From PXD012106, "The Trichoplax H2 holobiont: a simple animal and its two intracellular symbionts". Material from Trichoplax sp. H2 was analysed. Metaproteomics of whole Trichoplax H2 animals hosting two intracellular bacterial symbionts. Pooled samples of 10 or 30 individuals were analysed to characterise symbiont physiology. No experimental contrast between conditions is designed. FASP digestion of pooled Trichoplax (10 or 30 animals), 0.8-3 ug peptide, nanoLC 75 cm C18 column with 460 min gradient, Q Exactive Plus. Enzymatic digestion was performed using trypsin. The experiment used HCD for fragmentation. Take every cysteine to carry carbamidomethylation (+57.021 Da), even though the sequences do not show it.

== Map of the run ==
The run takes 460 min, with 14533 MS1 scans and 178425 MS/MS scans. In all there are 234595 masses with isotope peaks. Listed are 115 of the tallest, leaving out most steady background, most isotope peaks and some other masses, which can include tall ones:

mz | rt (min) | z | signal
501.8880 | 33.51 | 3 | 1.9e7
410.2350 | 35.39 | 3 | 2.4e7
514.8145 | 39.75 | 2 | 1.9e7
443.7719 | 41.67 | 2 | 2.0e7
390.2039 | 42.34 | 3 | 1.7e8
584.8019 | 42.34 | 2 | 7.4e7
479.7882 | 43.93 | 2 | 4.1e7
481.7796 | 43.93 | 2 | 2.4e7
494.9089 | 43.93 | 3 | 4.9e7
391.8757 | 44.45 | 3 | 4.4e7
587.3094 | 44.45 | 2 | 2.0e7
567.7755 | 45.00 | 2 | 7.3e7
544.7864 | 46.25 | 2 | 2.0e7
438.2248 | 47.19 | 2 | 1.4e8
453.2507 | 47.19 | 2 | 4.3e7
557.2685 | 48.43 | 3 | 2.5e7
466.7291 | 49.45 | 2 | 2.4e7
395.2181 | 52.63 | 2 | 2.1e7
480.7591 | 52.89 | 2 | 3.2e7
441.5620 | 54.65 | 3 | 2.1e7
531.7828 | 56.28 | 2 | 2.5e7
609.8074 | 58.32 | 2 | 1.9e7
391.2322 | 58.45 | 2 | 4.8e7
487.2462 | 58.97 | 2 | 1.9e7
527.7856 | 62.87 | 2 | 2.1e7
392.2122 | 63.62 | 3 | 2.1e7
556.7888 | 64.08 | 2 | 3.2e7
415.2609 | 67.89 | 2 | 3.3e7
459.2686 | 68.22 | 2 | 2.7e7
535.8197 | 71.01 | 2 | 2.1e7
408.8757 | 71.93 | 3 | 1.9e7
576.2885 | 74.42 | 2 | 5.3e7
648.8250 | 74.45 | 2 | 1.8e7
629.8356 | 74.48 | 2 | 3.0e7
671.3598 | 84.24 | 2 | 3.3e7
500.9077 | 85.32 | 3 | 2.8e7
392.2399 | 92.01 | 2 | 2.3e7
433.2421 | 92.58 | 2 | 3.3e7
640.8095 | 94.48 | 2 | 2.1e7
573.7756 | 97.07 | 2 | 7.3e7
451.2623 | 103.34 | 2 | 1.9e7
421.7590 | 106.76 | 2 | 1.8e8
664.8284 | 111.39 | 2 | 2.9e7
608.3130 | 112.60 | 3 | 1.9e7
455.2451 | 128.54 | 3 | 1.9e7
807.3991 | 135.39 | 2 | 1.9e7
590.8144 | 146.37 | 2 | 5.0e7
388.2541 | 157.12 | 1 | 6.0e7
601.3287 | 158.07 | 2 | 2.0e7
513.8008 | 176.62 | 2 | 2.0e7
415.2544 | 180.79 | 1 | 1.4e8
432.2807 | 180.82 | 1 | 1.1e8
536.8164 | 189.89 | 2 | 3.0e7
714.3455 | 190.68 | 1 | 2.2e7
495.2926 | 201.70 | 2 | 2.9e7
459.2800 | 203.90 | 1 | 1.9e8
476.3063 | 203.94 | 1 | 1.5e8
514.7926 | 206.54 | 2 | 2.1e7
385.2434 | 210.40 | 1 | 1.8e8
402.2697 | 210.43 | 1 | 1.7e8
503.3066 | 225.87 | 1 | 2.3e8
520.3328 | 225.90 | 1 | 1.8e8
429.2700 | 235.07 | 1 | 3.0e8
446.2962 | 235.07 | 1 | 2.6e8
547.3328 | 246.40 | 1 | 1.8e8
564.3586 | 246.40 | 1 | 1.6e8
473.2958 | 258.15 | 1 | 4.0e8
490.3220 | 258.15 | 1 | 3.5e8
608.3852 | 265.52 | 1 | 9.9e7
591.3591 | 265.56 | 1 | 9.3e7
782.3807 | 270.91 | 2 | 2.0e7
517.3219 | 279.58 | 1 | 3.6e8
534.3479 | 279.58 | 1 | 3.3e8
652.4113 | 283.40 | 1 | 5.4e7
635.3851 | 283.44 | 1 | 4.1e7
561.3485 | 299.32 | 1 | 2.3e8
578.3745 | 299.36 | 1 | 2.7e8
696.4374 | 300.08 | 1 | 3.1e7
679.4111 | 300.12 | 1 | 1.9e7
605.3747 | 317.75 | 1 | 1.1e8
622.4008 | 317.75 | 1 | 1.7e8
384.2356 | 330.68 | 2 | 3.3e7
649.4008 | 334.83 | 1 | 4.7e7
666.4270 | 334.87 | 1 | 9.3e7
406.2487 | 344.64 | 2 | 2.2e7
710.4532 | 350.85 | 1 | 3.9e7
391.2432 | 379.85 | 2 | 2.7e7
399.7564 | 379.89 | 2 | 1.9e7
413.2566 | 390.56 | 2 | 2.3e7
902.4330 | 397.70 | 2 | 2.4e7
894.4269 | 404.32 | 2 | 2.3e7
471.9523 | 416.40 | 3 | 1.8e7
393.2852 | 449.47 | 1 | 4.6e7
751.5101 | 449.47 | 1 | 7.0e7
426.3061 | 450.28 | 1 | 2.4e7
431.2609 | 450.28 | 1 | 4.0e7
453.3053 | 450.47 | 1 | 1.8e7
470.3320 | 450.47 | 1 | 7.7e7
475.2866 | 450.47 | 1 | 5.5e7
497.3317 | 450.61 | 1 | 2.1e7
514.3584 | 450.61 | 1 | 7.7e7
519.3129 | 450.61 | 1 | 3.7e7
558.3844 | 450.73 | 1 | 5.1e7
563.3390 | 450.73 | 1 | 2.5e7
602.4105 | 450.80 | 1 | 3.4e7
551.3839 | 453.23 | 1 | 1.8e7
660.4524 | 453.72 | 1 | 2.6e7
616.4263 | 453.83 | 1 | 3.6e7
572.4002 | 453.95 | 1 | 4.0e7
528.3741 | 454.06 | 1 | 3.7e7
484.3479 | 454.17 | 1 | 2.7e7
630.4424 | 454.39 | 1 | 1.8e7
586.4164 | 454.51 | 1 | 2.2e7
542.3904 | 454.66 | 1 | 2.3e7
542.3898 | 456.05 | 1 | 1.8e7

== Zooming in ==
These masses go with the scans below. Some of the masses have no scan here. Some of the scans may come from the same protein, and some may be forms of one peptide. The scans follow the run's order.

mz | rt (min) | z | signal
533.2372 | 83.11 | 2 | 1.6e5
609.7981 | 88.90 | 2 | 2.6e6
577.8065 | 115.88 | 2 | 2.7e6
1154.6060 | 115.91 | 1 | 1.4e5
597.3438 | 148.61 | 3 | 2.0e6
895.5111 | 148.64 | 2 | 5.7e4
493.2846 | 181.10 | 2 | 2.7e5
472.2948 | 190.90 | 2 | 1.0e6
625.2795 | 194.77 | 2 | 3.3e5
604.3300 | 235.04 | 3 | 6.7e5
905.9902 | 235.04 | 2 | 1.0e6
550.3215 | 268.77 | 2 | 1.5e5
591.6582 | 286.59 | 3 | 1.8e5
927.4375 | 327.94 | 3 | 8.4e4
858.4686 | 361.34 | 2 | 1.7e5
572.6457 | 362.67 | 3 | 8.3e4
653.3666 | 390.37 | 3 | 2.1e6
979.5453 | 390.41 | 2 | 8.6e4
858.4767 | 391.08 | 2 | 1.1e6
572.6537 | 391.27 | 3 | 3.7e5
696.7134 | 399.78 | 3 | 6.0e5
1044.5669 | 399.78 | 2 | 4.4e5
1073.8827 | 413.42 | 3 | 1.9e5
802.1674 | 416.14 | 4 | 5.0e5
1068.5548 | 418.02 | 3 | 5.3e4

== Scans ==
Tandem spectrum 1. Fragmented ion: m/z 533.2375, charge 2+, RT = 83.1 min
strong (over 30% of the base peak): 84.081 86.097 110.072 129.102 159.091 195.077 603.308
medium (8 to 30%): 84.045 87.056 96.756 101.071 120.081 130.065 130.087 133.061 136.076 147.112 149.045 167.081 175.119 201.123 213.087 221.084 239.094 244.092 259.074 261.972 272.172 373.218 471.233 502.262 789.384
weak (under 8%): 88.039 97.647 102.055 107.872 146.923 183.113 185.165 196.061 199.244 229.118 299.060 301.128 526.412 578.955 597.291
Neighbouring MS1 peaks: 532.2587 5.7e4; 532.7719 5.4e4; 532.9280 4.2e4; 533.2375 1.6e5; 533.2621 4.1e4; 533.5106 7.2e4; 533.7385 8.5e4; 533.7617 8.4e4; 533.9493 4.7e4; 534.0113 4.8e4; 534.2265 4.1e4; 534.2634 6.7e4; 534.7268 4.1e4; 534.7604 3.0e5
Assignments:
ion	m/z
y5	603.308
immonium W	159.091
b2-H2O	259.074
y1	175.119
y2	272.172
immonium E-H2O	84.045
y3	373.218
y4	502.262
y6	789.384
b2-CH4SO	213.087
a1	102.055
Peptide call: EM(+15.99)WTETPR [secure]
Source protein: Small nuclear ribonucleoprotein Sm D2 (TRIADDRAFT_57149, B3S0R9, Trichoplax adhaerens)

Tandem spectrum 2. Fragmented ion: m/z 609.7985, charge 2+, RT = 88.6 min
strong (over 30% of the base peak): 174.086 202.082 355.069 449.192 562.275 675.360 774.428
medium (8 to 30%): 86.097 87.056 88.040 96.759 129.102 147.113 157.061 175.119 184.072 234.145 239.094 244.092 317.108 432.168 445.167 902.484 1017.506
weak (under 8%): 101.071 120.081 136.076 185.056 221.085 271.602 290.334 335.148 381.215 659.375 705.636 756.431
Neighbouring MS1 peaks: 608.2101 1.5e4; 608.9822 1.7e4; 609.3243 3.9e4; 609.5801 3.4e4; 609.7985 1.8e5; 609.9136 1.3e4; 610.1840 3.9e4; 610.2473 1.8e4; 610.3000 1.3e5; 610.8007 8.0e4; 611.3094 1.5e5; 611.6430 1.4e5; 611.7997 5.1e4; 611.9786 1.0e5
Assignments:
ion	m/z
y5	675.360
b2	202.082
y4	562.275
y6	774.428
y3	449.192
a2	174.086
b4	445.167
immonium L/I	86.097
b3	317.108
y7	902.484
internal DQ	244.092
immonium D	88.040
y1	175.119
y8	1017.506
y3-NH3	432.168
b2-H2O	184.072
a1	87.056
immonium Q	101.071
y2	335.148
b2-NH3	185.056
Peptide call: NSDQVLINCR [secure]
Source protein: Small nuclear ribonucleoprotein Sm D2 (TRIADDRAFT_57149, B3S0R9, Trichoplax adhaerens)

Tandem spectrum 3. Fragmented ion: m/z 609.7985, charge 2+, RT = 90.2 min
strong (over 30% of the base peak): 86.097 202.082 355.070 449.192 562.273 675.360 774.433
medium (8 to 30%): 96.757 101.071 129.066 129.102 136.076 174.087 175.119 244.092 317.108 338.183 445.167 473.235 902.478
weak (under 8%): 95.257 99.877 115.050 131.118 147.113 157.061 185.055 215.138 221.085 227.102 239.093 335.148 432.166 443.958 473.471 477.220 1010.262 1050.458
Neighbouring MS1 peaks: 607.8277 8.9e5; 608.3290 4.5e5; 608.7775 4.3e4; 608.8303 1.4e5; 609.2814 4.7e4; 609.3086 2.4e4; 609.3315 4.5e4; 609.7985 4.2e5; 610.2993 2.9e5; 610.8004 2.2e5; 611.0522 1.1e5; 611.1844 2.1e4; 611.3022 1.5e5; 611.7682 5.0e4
Same precursor as scan 2, but 2 min later. Recurring here: that scan's b4, y1, y2, y3, y4, y5, y6 and y7.
Assignments:
ion	m/z
y5	675.360
b2	202.082
y6	774.433
y3	449.192
immonium L/I	86.097
y4	562.273
y1	175.119
a2	174.087
y7	902.478
b3	317.108
internal DQ	244.092
b4	445.167
y5 2+	338.183
immonium Q	101.071
y3-NH3	432.166
y2	335.148
b2-NH3	185.055
Peptide call: NSDQVLINCR [secure]
Source protein: Small nuclear ribonucleoprotein Sm D2 (TRIADDRAFT_57149, B3S0R9, Trichoplax adhaerens)

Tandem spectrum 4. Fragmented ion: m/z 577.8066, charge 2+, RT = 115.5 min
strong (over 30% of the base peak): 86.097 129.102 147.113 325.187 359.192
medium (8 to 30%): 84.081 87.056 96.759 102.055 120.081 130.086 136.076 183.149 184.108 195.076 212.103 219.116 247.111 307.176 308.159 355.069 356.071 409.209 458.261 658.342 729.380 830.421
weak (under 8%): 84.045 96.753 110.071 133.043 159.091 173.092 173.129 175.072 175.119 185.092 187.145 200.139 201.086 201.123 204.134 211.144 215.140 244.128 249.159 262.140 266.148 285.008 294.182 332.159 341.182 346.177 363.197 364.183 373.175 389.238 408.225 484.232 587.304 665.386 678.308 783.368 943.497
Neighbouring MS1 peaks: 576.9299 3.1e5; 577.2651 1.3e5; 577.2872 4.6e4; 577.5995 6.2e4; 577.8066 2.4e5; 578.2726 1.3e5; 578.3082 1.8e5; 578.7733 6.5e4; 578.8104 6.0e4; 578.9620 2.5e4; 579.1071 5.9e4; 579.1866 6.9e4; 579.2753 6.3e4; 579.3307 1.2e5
Assignments:
ion	m/z
y3	359.192
immonium L/I	86.097
y1-H2O	129.102
y1	147.113
b3	325.187
y8	830.421
b3-NH3	308.159
y7	729.380
b2	212.103
y6	658.342
immonium K-NH3	84.081
y1-NH3	130.086
internal PL-CO	183.149
b3-H2O	307.176
b2-NH3	195.076
y4	458.261
b4-NH3	409.209
a2	184.108
immonium E	102.055
a1	87.056
y3-H2O	341.182
immonium E-H2O	84.045
internal PL	211.144
internal TA	173.092
y2	262.140
y2-H2O	244.128
internal LT	215.140
b4-H2O	408.225
y5	587.304
internal LT-CO	187.145
internal AE	201.086
Peptide call: NPLTAAEVPDK [secure]
Source protein: Small nuclear ribonucleoprotein Sm D2 (TRIADDRAFT_57149, B3S0R9, Trichoplax adhaerens)

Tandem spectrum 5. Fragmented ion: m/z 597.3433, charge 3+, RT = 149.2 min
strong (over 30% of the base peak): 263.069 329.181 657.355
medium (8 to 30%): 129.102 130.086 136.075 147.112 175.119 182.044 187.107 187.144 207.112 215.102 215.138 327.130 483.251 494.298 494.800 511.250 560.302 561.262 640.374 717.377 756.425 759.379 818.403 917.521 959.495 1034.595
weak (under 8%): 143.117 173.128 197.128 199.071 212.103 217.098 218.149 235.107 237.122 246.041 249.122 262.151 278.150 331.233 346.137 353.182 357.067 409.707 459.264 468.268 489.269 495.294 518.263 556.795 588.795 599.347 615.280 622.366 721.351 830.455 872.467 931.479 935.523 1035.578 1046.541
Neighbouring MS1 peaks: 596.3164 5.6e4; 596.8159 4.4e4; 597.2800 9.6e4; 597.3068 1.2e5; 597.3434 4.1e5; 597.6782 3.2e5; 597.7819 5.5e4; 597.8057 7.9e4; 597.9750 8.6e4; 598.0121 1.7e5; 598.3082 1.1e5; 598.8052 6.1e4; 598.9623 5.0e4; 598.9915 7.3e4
Assignments:
ion	m/z
y7	657.355
y7 2+	329.181
internal PGGD	327.130
a2	129.102
b6	640.374
y1	147.112
b10	1034.595
b9-H2O	917.521
internal PGGDLA	511.250
y1-NH3	130.086
y8	756.425
y6	560.302
internal PPTVV	494.298
b9 2+	468.268
b9	935.523
y3	331.233
b6-H2O	622.366
y11-H2O	1035.578
b5-NH3	495.294
internal PGG	212.103
b9-H2O 2+	459.264
y2	218.149
internal VP	197.128
Peptide call: VGINKQPPTVVPGGDLAK [probable]
Source protein: a variant or close relative of Tubulin alpha chain (TRIADDRAFT_54910, B3RTC1, Trichoplax adhaerens)

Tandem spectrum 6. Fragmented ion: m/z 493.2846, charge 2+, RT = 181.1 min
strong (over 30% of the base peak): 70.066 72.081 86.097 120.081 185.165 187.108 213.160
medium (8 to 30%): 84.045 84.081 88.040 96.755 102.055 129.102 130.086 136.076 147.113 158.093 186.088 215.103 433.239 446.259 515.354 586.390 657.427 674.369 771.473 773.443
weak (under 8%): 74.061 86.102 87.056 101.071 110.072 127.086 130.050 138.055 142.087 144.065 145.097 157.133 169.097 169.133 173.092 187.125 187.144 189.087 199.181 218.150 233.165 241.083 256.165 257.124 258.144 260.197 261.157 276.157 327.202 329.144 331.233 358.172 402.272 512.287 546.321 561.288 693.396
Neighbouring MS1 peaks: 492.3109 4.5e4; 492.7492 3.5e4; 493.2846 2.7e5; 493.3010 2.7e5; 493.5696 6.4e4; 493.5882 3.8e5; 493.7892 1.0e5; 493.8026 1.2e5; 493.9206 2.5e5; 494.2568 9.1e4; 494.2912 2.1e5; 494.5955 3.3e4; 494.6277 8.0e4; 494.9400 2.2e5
Assignments:
ion	m/z
a2	187.108
immonium L/I	86.097
immonium V	72.081
y1	147.113
y1-H2O	129.102
b2	215.103
internal NA	186.088
immonium K-NH3	84.081
y8	771.473
y6	586.390
y1-NH3	130.086
y7	657.427
a1	88.040
y5	515.354
internal NA-CO	158.093
y3	331.233
internal AAIA	327.202
b3	329.144
internal NAA	257.124
immonium N	87.056
y4	402.272
internal AAI	256.165
y2	260.197
Peptide call: DVNAAIAALK [probable]
Source protein: a variant or close relative of Tubulin alpha chain (TRIADDRAFT_54910, B3RTC1, Trichoplax adhaerens)
Probably mixed in: VLVLDGIEK/2 at m/z 493.30, with b2 213.160, y2 276.157, y4 446.259, y5 561.288, y6 674.369, y7 773.443

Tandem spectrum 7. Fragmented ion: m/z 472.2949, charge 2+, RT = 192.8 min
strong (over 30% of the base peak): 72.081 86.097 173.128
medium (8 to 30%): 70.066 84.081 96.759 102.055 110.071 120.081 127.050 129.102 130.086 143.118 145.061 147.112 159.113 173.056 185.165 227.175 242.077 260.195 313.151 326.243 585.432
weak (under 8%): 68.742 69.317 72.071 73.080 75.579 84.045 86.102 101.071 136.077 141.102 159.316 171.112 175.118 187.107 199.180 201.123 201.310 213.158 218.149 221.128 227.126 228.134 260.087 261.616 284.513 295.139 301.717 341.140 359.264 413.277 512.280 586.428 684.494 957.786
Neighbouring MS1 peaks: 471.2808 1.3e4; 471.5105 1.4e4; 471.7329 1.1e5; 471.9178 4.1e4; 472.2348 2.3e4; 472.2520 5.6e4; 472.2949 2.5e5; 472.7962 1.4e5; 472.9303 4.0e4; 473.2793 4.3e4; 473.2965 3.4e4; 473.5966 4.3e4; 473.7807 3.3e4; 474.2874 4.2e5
Assignments:
ion	m/z
immonium L/I	86.097
immonium V	72.081
y5	585.432
y1	147.112
y1-H2O	129.102
internal SV-CO	159.113
y2	260.195
internal VIL	326.243
internal VI-CO	185.165
y1-NH3	130.086
immonium K-NH3	84.081
a2	145.061
internal IL	227.175
b3-H2O	242.077
b2	173.056
y3	359.264
internal SV	187.107
y6	684.494
internal IL-CO	199.180
internal VI	213.158
b3	260.087
internal SVIL	413.277
Peptide call: GDSVILVLK [secure]
Source protein: Small nuclear ribonucleoprotein Sm D2 (TRIADDRAFT_57149, B3S0R9, Trichoplax adhaerens)

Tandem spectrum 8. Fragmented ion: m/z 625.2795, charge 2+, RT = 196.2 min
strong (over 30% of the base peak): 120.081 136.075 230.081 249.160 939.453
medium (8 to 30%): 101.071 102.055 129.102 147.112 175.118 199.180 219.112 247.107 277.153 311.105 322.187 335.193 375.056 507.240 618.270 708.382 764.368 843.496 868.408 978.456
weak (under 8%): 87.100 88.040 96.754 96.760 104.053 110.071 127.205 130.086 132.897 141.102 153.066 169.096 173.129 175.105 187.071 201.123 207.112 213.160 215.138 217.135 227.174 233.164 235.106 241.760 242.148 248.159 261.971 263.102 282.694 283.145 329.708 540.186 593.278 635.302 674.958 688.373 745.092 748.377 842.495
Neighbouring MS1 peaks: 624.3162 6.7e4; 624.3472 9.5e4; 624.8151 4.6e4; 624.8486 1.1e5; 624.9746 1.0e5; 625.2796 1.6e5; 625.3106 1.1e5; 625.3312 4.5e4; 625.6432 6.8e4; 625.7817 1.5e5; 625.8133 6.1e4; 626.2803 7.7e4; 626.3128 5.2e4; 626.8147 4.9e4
Assignments:
ion	m/z
immonium Y	136.075
immonium F	120.081
y7	939.453
y6	868.408
b2-CH4SO	247.107
y1	175.118
y2	322.187
b2	311.105
internal LL-CO	199.180
y5	708.382
internal LL	227.174
precursor-CH4SO 2+	593.278
immonium M	104.053
Peptide call: YM(+15.99)ACCLLFR [secure]
Source protein: a variant or close relative of Tubulin alpha chain (TRIADDRAFT_54910, B3RTC1, Trichoplax adhaerens)

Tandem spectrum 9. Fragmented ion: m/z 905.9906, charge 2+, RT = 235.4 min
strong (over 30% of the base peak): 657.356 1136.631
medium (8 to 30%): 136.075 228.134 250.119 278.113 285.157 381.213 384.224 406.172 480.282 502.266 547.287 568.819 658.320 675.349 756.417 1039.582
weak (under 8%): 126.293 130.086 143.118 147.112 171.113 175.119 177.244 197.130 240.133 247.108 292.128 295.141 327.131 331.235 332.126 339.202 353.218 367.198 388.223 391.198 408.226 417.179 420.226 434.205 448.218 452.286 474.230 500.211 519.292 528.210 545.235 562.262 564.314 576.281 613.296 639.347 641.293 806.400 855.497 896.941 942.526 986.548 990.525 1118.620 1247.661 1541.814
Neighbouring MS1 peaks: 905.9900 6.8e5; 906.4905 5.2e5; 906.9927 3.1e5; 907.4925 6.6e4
Assignments:
ion	m/z
y12	1136.631
y7	657.356
b6-NH3	658.320
internal PPSVV	480.282
y11	1039.582
internal NY	278.113
internal GIN	285.157
b6	675.349
y8	756.417
internal IN	228.134
b5	547.287
y12 2+	568.819
internal NYQ	406.172
internal NY-CO	250.119
b4	384.224
immonium Y	136.075
internal PPSV	381.213
y10	942.526
internal GINY	448.218
y13-NH3	1247.661
internal VVPG	353.218
internal YQ	292.128
a5	519.292
internal PGGD	327.131
internal GI-CO	143.118
y9	855.497
b4-NH3	367.198
y1	147.112
y7-H2O	639.347
y1-NH3	130.086
y3	331.235
y15	1541.814
internal GI	171.113
y12-H2O	1118.620
internal INY	391.198
internal VP	197.130
Peptide call: VGINYQPPSVVPGGDLAK [secure]
Source protein: a variant or close relative of Tubulin alpha chain (TRIADDRAFT_54910, B3RTC1, Trichoplax adhaerens)

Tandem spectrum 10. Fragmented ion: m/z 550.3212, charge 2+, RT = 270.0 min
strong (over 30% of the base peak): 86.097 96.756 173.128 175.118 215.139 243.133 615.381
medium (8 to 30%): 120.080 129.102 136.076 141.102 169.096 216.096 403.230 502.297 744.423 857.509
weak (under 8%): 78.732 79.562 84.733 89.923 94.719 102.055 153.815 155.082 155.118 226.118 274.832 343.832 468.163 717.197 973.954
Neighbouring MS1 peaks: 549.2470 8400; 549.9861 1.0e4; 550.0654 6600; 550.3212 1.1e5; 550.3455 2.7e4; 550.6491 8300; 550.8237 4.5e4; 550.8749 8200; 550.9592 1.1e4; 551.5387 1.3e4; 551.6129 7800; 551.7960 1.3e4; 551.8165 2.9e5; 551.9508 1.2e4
Assignments:
ion	m/z
immonium L/I	86.097
a2	215.139
b2	243.133
y5	615.381
y1	175.118
y6	744.423
y4	502.297
y3	403.230
y7	857.509
a1	102.055
Peptide call: ELIELVLDR [secure]
Source protein: a variant or close relative of Tubulin alpha chain (TRIADDRAFT_54910, B3RTC1, Trichoplax adhaerens)

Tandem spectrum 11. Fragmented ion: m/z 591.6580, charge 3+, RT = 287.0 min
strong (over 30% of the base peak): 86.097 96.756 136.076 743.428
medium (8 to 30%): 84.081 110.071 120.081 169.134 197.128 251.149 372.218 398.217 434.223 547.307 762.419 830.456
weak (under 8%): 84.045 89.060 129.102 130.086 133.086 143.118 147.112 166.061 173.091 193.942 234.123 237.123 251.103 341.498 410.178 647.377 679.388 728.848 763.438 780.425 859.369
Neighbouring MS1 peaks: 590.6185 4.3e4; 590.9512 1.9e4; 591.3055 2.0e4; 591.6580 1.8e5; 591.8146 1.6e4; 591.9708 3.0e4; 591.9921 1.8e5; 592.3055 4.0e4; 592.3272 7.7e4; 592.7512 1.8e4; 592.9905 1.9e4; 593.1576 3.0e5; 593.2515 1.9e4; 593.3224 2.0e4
Assignments:
ion	m/z
immonium Y	136.076
immonium L/I	86.097
y7	743.428
b3	398.217
b2	251.149
y4	434.223
immonium F	120.081
internal PV	197.128
immonium H	110.071
y5	547.307
immonium K-NH3	84.081
y8	830.456
internal PV-CO	169.134
b7-H2O	762.419
y7 2+	372.218
y1-H2O	129.102
b6	679.388
y1	147.112
immonium E-H2O	84.045
y1-NH3	130.086
internal AT	173.091
internal YS	251.103
Peptide call: IHFPLATYSPVISAEK [secure]
Source protein: Tubulin alpha chain (TRIADDRAFT_54910, B3RTC1, Trichoplax adhaerens)

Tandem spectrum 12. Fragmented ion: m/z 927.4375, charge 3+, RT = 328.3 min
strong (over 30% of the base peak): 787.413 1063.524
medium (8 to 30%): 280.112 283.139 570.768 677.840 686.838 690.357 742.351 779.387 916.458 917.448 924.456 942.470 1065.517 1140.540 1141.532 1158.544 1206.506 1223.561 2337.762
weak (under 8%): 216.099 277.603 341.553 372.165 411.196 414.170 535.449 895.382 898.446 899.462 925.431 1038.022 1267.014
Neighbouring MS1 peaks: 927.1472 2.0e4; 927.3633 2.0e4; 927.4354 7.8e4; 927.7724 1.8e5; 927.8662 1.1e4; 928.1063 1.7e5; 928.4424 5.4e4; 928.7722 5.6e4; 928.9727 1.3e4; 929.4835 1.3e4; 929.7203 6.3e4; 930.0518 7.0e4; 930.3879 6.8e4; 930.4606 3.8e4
Assignments:
ion	m/z
y7	787.413
y9	1063.524
y10	1223.561
y8	916.458
b12 2+	686.838
b8-H2O	924.456
b14 2+	779.387
b6	742.351
b8	942.470
y20 2+	1140.540
b10-NH3	1141.532
b12-H2O 2+	677.840
b10	1158.544
b10-H2O 2+	570.768
y10-NH3	1206.506
y6	690.357
internal PAN	283.139
b3	372.165
internal PANQ	411.196
b8-NH3	925.431
internal TN	216.099
y8-H2O	898.446
Peptide call: AYHEQLTVSEITNACFEPANQMVK [probable]
Source protein: Tubulin alpha chain (TRIADDRAFT_54910, B3RTC1, Trichoplax adhaerens)

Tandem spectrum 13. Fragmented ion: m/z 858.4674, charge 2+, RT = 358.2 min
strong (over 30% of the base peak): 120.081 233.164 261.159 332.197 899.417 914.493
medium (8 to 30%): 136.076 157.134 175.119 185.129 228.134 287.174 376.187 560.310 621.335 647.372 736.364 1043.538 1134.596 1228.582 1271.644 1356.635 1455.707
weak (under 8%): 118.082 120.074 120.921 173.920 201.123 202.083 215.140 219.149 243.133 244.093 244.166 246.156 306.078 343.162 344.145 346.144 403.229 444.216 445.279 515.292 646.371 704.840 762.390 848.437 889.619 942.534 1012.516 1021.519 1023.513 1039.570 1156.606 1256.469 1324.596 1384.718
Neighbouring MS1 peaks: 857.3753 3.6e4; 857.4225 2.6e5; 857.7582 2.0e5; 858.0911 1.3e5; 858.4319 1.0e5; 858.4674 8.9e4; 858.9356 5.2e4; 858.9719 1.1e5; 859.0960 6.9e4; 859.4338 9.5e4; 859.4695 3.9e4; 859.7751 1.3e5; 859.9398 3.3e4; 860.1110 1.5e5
Assignments:
ion	m/z
y8	914.493
internal LF	261.159
immonium F	120.081
internal LF-CO	233.164
b3	332.197
y11	1271.644
y9	1043.538
b2	185.129
y1	175.119
internal FID	376.187
b5	560.310
a2	157.134
internal LE-CO	215.140
y12	1384.718
y10	1156.606
y3	403.229
b4	445.279
internal VDE	344.145
internal TV	201.123
internal LE	243.133
Peptide call: ALFIDLEPTVVDEVR [secure]
Source protein: a variant or close relative of Tubulin alpha chain (TRIADDRAFT_54910, B3RTC1, Trichoplax adhaerens)

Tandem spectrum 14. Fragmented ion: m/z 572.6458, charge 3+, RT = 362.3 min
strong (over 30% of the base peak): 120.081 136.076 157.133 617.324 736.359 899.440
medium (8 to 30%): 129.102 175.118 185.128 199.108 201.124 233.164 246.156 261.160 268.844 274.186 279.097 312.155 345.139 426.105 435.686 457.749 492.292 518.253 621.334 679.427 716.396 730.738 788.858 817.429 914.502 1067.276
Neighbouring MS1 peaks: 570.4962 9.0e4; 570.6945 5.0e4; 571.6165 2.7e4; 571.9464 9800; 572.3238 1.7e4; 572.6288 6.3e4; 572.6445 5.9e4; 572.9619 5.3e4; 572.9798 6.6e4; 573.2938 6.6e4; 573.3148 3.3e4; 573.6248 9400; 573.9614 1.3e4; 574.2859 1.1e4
Same neutral mass as scan 13, at another charge, but 4 min later. Shared peaks include that scan's b2, y1 and y8.
Assignments:
ion	m/z
immonium F	120.081
a2	157.133
y5	617.324
y1	175.118
internal TV	201.124
internal LF	261.160
internal LF-CO	233.164
y4	518.253
y8 2+	457.749
y6	716.396
y7	817.429
y2	274.186
y8	914.502
b2	185.128
internal PT	199.108
Peptide call: ALFIDLEPTVVDEVR [secure]
Source protein: a variant or close relative of Tubulin alpha chain (TRIADDRAFT_54910, B3RTC1, Trichoplax adhaerens)

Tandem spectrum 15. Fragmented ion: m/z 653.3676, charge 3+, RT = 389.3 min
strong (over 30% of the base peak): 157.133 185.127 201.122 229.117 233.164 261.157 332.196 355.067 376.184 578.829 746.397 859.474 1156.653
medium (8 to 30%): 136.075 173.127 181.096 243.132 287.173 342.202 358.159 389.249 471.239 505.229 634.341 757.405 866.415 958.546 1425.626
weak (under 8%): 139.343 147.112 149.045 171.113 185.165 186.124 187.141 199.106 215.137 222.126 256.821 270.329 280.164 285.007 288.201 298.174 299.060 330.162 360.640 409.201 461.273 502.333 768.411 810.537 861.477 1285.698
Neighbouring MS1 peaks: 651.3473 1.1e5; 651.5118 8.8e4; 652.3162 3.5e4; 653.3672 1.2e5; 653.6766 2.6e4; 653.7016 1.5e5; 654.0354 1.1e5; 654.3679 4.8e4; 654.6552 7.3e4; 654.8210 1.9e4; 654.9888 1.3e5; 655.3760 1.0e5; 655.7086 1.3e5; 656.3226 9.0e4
Assignments:
ion	m/z
a2	157.133
y11	1156.653
y11 2+	578.829
b2	185.127
internal TV	201.122
y3	261.157
internal ID	229.117
internal FID	376.184
b3	332.196
y8	859.474
y7	746.397
internal DLE	358.159
y4	389.249
y9	958.546
internal LE	243.132
y14 2+	757.405
internal PT-H2O	181.096
internal IDLE	471.239
internal IDL	342.202
internal TV-CO	173.127
y12-H2O 2+	634.341
internal PT	199.106
internal PTV-H2O	280.164
internal PT-CO	171.113
internal PTV	298.174
y12	1285.698
y1	147.112
internal LE-CO	215.137
y2-H2O	186.124
y5	502.333
Peptide call: ALFIDLEPTVIDEIKGGK [secure]
Source protein: a variant or close relative of Tubulin alpha chain (TRIADDRAFT_54910, B3RTC1, Trichoplax adhaerens)

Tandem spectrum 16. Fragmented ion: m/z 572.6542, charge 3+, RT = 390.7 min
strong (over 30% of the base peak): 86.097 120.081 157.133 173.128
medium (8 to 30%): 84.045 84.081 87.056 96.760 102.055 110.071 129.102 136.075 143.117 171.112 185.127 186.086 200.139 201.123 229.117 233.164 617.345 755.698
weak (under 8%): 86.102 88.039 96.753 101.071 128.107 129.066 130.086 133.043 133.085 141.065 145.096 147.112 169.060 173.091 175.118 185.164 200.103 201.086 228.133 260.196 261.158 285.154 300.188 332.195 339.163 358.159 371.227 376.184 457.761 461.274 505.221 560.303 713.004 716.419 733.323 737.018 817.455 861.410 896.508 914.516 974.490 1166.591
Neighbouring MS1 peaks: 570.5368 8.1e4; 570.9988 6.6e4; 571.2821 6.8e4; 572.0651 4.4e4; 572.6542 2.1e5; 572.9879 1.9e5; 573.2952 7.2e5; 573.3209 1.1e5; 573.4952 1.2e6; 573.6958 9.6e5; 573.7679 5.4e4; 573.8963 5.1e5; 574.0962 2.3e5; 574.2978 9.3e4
Relative to scan 15, the neutral mass is about 242.14 Da lighter. Recurring here: scan 15's b2, b3 and y1. Shifted by that mass, divided by the ion's charge: scan 15's y5 to 260.196 (y2 here), y8 to 617.345 (y5 here), y9 to 716.419 (y6 here), y11 to 914.516 (y8 here), y11 2+ to 457.761 (y8 2+ here).
Assignments:
ion	m/z
immonium L/I	86.097
immonium F	120.081
a2	157.133
y1-H2O	129.102
immonium E-H2O	84.045
immonium E	102.055
b2	185.127
immonium K-NH3	84.081
y5	617.345
internal FID	376.184
y1	147.112
internal DLE	358.159
b3	332.195
y8	914.516
y2	260.196
y6	716.419
y8 2+	457.761
y8-H2O	896.508
b5	560.303
y3-H2O	371.227
y1-NH3	130.086
y7	817.455
immonium D	88.039
Peptide call: ALFIDLEPTVIDEIK [secure]
Source protein: a variant or close relative of Tubulin alpha chain (TRIADDRAFT_54910, B3RTC1, Trichoplax adhaerens)

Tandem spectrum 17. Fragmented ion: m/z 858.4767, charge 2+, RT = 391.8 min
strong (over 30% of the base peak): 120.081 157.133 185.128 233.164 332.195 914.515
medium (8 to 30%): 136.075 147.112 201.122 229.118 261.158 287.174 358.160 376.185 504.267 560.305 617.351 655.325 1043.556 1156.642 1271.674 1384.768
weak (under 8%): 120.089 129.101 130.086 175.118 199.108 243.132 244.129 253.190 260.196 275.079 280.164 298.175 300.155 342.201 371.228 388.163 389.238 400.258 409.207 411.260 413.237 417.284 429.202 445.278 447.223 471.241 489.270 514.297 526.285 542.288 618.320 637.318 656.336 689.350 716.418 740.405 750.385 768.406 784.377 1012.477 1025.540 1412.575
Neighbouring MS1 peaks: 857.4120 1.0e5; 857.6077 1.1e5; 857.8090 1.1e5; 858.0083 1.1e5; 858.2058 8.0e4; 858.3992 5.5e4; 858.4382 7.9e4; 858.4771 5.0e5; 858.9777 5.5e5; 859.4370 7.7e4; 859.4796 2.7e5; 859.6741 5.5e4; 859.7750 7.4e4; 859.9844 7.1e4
The same neutral mass as scan 16, in a different charge state. The peaks in common include that scan's b2, b3, b5, y1, y2, y5, y6 and y8.
Assignments:
ion	m/z
immonium F	120.081
y8	914.515
b3	332.195
b2	185.128
internal LF-CO	233.164
a2	157.133
internal FID	376.185
y11	1271.674
internal LF	261.158
y9	1043.556
y5	617.351
y4	504.267
b5	560.305
y10	1156.642
internal PTVIDE	655.325
y12	1384.768
internal DLE	358.160
internal TV	201.122
y1	147.112
internal ID	229.118
b5-H2O	542.288
y1-H2O	129.101
internal LFID	489.270
y3	389.238
y2	260.196
internal PTVI	411.260
b4	445.278
y9-H2O	1025.540
a4	417.284
internal IDLE	471.241
internal IDL	342.201
internal PTVID	526.285
internal PT	199.108
y1-NH3	130.086
internal PTV	298.175
internal LE	243.132
y3-H2O	371.228
y6	716.418
internal PTV-H2O	280.164
Peptide call: ALFIDLEPTVIDEIK [secure]
Source protein: a variant or close relative of Tubulin alpha chain (TRIADDRAFT_54910, B3RTC1, Trichoplax adhaerens)

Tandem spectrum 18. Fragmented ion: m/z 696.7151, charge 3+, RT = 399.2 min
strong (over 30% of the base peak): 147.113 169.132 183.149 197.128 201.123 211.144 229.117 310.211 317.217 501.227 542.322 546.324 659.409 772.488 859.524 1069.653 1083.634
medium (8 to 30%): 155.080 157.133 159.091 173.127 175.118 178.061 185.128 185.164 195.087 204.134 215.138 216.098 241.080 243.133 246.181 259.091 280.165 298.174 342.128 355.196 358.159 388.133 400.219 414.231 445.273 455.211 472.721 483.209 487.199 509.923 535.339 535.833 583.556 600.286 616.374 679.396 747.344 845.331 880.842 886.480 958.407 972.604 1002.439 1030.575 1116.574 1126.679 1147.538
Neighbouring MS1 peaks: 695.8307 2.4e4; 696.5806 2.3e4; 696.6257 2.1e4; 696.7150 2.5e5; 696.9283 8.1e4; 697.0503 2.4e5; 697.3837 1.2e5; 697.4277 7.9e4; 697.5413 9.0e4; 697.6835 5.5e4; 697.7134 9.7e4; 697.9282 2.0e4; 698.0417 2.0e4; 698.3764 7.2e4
Assignments:
ion	m/z
y6	659.409
a2	201.123
y8	859.524
b2	229.117
y5	546.324
internal PL-CO	183.149
y10	1069.653
internal PL	211.144
y1	147.113
internal LT-H2O	197.128
y7	772.488
y3	317.217
y11	1126.679
internal EE	259.091
y4	445.273
y2	246.181
y9	972.604
b3	358.159
y10 2+	535.339
b4	487.199
b9-NH3	1002.439
internal EL	243.133
internal EE-H2O	241.080
internal PLS-H2O	280.165
internal NT	216.098
internal PLS	298.174
internal GP	155.080
b6	747.344
b5	600.286
internal LT	215.138
internal LTQA	414.231
internal EEE	388.133
internal TQAV	400.219
internal GPLS	355.196
Peptide call: VEEELFNTGPLSILTQAVK [secure]
Source protein: Small nuclear ribonucleoprotein Sm D2 (TRIADDRAFT_57149, B3S0R9, Trichoplax adhaerens)

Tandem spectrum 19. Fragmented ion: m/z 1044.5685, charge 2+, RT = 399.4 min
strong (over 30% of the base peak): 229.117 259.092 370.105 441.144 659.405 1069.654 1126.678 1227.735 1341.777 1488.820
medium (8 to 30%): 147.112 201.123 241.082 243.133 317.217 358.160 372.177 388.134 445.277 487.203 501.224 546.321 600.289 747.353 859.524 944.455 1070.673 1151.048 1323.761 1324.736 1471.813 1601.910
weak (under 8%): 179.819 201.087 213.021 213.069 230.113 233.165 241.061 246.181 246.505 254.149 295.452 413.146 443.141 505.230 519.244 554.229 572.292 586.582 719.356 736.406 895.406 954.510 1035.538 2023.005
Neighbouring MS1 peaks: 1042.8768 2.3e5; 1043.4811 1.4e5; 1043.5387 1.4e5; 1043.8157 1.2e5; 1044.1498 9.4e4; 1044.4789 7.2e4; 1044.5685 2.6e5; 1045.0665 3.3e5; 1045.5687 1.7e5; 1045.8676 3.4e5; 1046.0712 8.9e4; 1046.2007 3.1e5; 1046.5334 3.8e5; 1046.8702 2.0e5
The same neutral mass as scan 18, in a different charge state and at about the same time. Shared peaks include scan 18's y2, y3, y4, y5, y6, y8, y10 and y11.
Assignments:
ion	m/z
y11	1126.678
y13	1341.777
y12	1227.735
b2	229.117
y14	1488.820
y10	1069.654
internal EE	259.092
y6	659.405
b5	600.289
b4	487.203
y1	147.112
internal EEE	388.134
b3	358.160
a2	201.123
y5	546.321
y3	317.217
internal EE-H2O	241.082
y8	859.524
y13-NH3	1324.736
y4	445.277
internal EEL	372.177
internal EL	243.133
b6	747.353
y14-NH3	1471.813
y13-H2O	1323.761
y15	1601.910
a6	719.356
a5	572.292
y14-NH3 2+	736.406
y2	246.181
internal TQ	230.113
internal EELF	519.244
Peptide call: VEEELFNTGPLSILTQAVK [secure]
Source protein: Small nuclear ribonucleoprotein Sm D2 (TRIADDRAFT_57149, B3S0R9, Trichoplax adhaerens)

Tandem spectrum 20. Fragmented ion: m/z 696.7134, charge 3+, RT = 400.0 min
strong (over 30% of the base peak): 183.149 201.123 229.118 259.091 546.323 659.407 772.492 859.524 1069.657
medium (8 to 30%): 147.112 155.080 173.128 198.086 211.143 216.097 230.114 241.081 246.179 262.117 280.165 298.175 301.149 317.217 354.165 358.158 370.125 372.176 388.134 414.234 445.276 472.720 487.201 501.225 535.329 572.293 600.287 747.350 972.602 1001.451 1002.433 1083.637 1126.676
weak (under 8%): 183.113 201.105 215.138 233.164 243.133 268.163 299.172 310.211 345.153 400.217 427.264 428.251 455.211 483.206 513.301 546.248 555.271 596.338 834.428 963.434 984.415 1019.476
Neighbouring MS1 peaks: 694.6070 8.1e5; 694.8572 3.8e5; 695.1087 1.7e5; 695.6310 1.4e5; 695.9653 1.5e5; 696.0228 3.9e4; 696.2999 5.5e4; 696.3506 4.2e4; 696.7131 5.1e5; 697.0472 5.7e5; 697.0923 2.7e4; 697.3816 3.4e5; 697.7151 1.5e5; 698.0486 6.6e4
The same neutral mass as scan 19, at another charge. Recurring here: that scan's y2, y3, y4, y5, y6, y8, y10 and y11.
Assignments:
ion	m/z
y8	859.524
y6	659.407
b2	229.118
a2	201.123
y5	546.323
internal PL-CO	183.149
y10	1069.657
y7	772.492
internal EE	259.091
y1	147.112
internal PL	211.143
y3	317.217
y4	445.276
y11	1126.676
b5	600.287
y9	972.602
internal NT-H2O	198.086
internal EE-H2O	241.081
internal EEL	372.176
y2	246.179
b3	358.158
b9-NH3	1002.433
internal PLS-H2O	280.165
b4	487.201
internal TQA	301.149
internal EEE	388.134
internal GP	155.080
y10 2+	535.329
internal FN	262.117
internal LTQA	414.234
internal TQ	230.114
internal EEL-H2O	354.165
b6	747.350
internal EEE-H2O	370.125
a5	572.293
internal PLS	298.175
internal NT	216.097
b9-H2O	1001.451
internal LT	215.138
internal TQAV	400.217
b9	1019.476
y4-NH3	428.251
internal QAV	299.172
internal EL	243.133
y4-H2O	427.264
internal GPL	268.163
Peptide call: VEEELFNTGPLSILTQAVK [secure]
Source protein: Small nuclear ribonucleoprotein Sm D2 (TRIADDRAFT_57149, B3S0R9, Trichoplax adhaerens)

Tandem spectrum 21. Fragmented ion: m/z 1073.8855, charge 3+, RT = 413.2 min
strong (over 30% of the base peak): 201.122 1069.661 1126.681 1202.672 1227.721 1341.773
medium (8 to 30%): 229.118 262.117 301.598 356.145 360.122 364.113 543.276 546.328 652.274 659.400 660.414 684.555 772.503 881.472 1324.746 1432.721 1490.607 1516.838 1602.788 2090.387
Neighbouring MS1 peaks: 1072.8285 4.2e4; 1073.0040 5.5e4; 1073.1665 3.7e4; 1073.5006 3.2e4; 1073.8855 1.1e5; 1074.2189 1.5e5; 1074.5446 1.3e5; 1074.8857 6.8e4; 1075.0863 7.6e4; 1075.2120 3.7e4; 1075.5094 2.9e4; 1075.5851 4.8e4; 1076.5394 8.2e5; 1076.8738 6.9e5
Against scan 18, the neutral mass is about 1131.51 Da heavier. The peaks in common include that scan's y5, y6, y7, y10 and y11.
Assignments:
ion	m/z
y11	1126.681
y10	1069.661
y13	1341.773
y12	1227.721
internal LS	201.122
y5	546.328
y6	659.400
y13-NH3	1324.746
y7	772.503
internal PEE	356.145
internal FN	262.117
internal VE	229.118
b3	364.113
Peptide call: SEM(+15.99)TPEELAKVEEELFNTGPLSILTQAVK [probable]
Source protein: Small nuclear ribonucleoprotein Sm D2 (TRIADDRAFT_57149, B3S0R9, Trichoplax adhaerens)

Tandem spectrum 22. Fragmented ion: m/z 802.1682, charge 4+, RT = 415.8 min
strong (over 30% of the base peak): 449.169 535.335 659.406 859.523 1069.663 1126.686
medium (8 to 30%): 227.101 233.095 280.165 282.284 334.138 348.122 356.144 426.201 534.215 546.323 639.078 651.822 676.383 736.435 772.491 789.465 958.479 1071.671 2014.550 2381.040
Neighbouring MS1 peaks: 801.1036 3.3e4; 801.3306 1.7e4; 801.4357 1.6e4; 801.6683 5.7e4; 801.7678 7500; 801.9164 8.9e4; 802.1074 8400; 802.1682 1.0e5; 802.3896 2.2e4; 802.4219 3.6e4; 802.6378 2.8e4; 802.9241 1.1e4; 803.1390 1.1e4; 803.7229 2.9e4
Assignments:
ion	m/z
y8	859.523
y10 2+	535.335
y10	1069.663
y6	659.406
b4	449.169
y11	1126.686
y5	546.323
y7	772.491
internal PEE	356.144
internal MT	233.095
b3	348.122
internal PE	227.101
Peptide call: SEMTPEELAKVEEELFNTGPLSILTQAVK picked at isotope +2 [probable]
Source protein: Small nuclear ribonucleoprotein Sm D2 (TRIADDRAFT_57149, B3S0R9, Trichoplax adhaerens)

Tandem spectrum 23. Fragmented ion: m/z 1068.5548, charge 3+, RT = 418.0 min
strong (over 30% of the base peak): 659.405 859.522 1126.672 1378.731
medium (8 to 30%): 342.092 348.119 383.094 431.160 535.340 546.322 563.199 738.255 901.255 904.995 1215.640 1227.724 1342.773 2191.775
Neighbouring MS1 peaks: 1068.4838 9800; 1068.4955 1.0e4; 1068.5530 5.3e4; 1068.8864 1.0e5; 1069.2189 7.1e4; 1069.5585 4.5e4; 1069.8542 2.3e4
Compared with scan 21, this peptide measures about 15.99 Da lighter. Shared peaks include that scan's y5, y6, y11 and y12. Shifted by that mass: scan 21's b3 to 348.119.
Assignments:
ion	m/z
y11	1126.672
y8	859.522
y6	659.405
b4-H2O	431.160
y12	1227.724
b3	348.119
y5	546.322
y10 2+	535.340
Peptide call: SEMTPEELAKVEEELFNTGPLSILTQAVK [probable]
Source protein: Small nuclear ribonucleoprotein Sm D2 (TRIADDRAFT_57149, B3S0R9, Trichoplax adhaerens)

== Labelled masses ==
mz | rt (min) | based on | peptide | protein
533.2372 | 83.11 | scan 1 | EM(+15.99)WTETPR | Small nuclear ribonucleoprotein Sm D2 (B3S0R9)
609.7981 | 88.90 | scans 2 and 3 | NSDQVLINCR | Small nuclear ribonucleoprotein Sm D2 (B3S0R9)
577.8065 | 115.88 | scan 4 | NPLTAAEVPDK | Small nuclear ribonucleoprotein Sm D2 (B3S0R9)
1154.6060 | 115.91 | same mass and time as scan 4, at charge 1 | NPLTAAEVPDK | Small nuclear ribonucleoprotein Sm D2 (B3S0R9)
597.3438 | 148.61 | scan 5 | VGINKQPPTVVPGGDLAK | a variant or close relative of Tubulin alpha chain (B3RTC1)
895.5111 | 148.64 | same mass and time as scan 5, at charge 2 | VGINKQPPTVVPGGDLAK | a variant or close relative of Tubulin alpha chain (B3RTC1)
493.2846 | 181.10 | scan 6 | DVNAAIAALK | a variant or close relative of Tubulin alpha chain (B3RTC1)
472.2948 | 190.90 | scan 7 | GDSVILVLK | Small nuclear ribonucleoprotein Sm D2 (B3S0R9)
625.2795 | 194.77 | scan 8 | YM(+15.99)ACCLLFR | a variant or close relative of Tubulin alpha chain (B3RTC1)
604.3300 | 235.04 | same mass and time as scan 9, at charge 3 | VGINYQPPSVVPGGDLAK | a variant or close relative of Tubulin alpha chain (B3RTC1)
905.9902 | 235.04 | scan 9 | VGINYQPPSVVPGGDLAK | a variant or close relative of Tubulin alpha chain (B3RTC1)
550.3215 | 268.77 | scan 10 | ELIELVLDR | a variant or close relative of Tubulin alpha chain (B3RTC1)
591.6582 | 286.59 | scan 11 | IHFPLATYSPVISAEK | Tubulin alpha chain (B3RTC1)
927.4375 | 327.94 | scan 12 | AYHEQLTVSEITNACFEPANQMVK | Tubulin alpha chain (B3RTC1)
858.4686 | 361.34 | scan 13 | ALFIDLEPTVVDEVR | a variant or close relative of Tubulin alpha chain (B3RTC1)
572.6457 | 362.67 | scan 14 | ALFIDLEPTVVDEVR | a variant or close relative of Tubulin alpha chain (B3RTC1)
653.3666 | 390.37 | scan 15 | ALFIDLEPTVIDEIKGGK | a variant or close relative of Tubulin alpha chain (B3RTC1)
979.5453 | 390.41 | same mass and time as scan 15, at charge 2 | ALFIDLEPTVIDEIKGGK | a variant or close relative of Tubulin alpha chain (B3RTC1)
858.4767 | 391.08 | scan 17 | ALFIDLEPTVIDEIK | a variant or close relative of Tubulin alpha chain (B3RTC1)
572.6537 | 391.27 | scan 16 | ALFIDLEPTVIDEIK | a variant or close relative of Tubulin alpha chain (B3RTC1)
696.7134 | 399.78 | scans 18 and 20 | VEEELFNTGPLSILTQAVK | Small nuclear ribonucleoprotein Sm D2 (B3S0R9)
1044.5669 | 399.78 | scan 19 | VEEELFNTGPLSILTQAVK | Small nuclear ribonucleoprotein Sm D2 (B3S0R9)
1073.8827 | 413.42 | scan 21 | SEM(+15.99)TPEELAKVEEELFNTGPLSILTQAVK | Small nuclear ribonucleoprotein Sm D2 (B3S0R9)
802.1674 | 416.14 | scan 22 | SEMTPEELAKVEEELFNTGPLSILTQAVK picked at isotope +2 | Small nuclear ribonucleoprotein Sm D2 (B3S0R9)
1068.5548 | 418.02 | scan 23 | SEMTPEELAKVEEELFNTGPLSILTQAVK | Small nuclear ribonucleoprotein Sm D2 (B3S0R9)

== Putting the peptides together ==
- Scans 1, 2, 3, 4, 7, 18, 19, 20, 21, 22 and 23: 6 peptides of Small nuclear ribonucleoprotein Sm D2 (TRIADDRAFT_57149, B3S0R9, Trichoplax adhaerens). These scans cover residues 61-99, 124-131 and 154-173 of its 173 residues.
- Scans 5, 6, 8, 9, 10, 11, 12, 13, 14, 15, 16 and 17: 10 peptides of Tubulin alpha chain (TRIADDRAFT_54910, B3RTC1, Trichoplax adhaerens) or of its close relatives.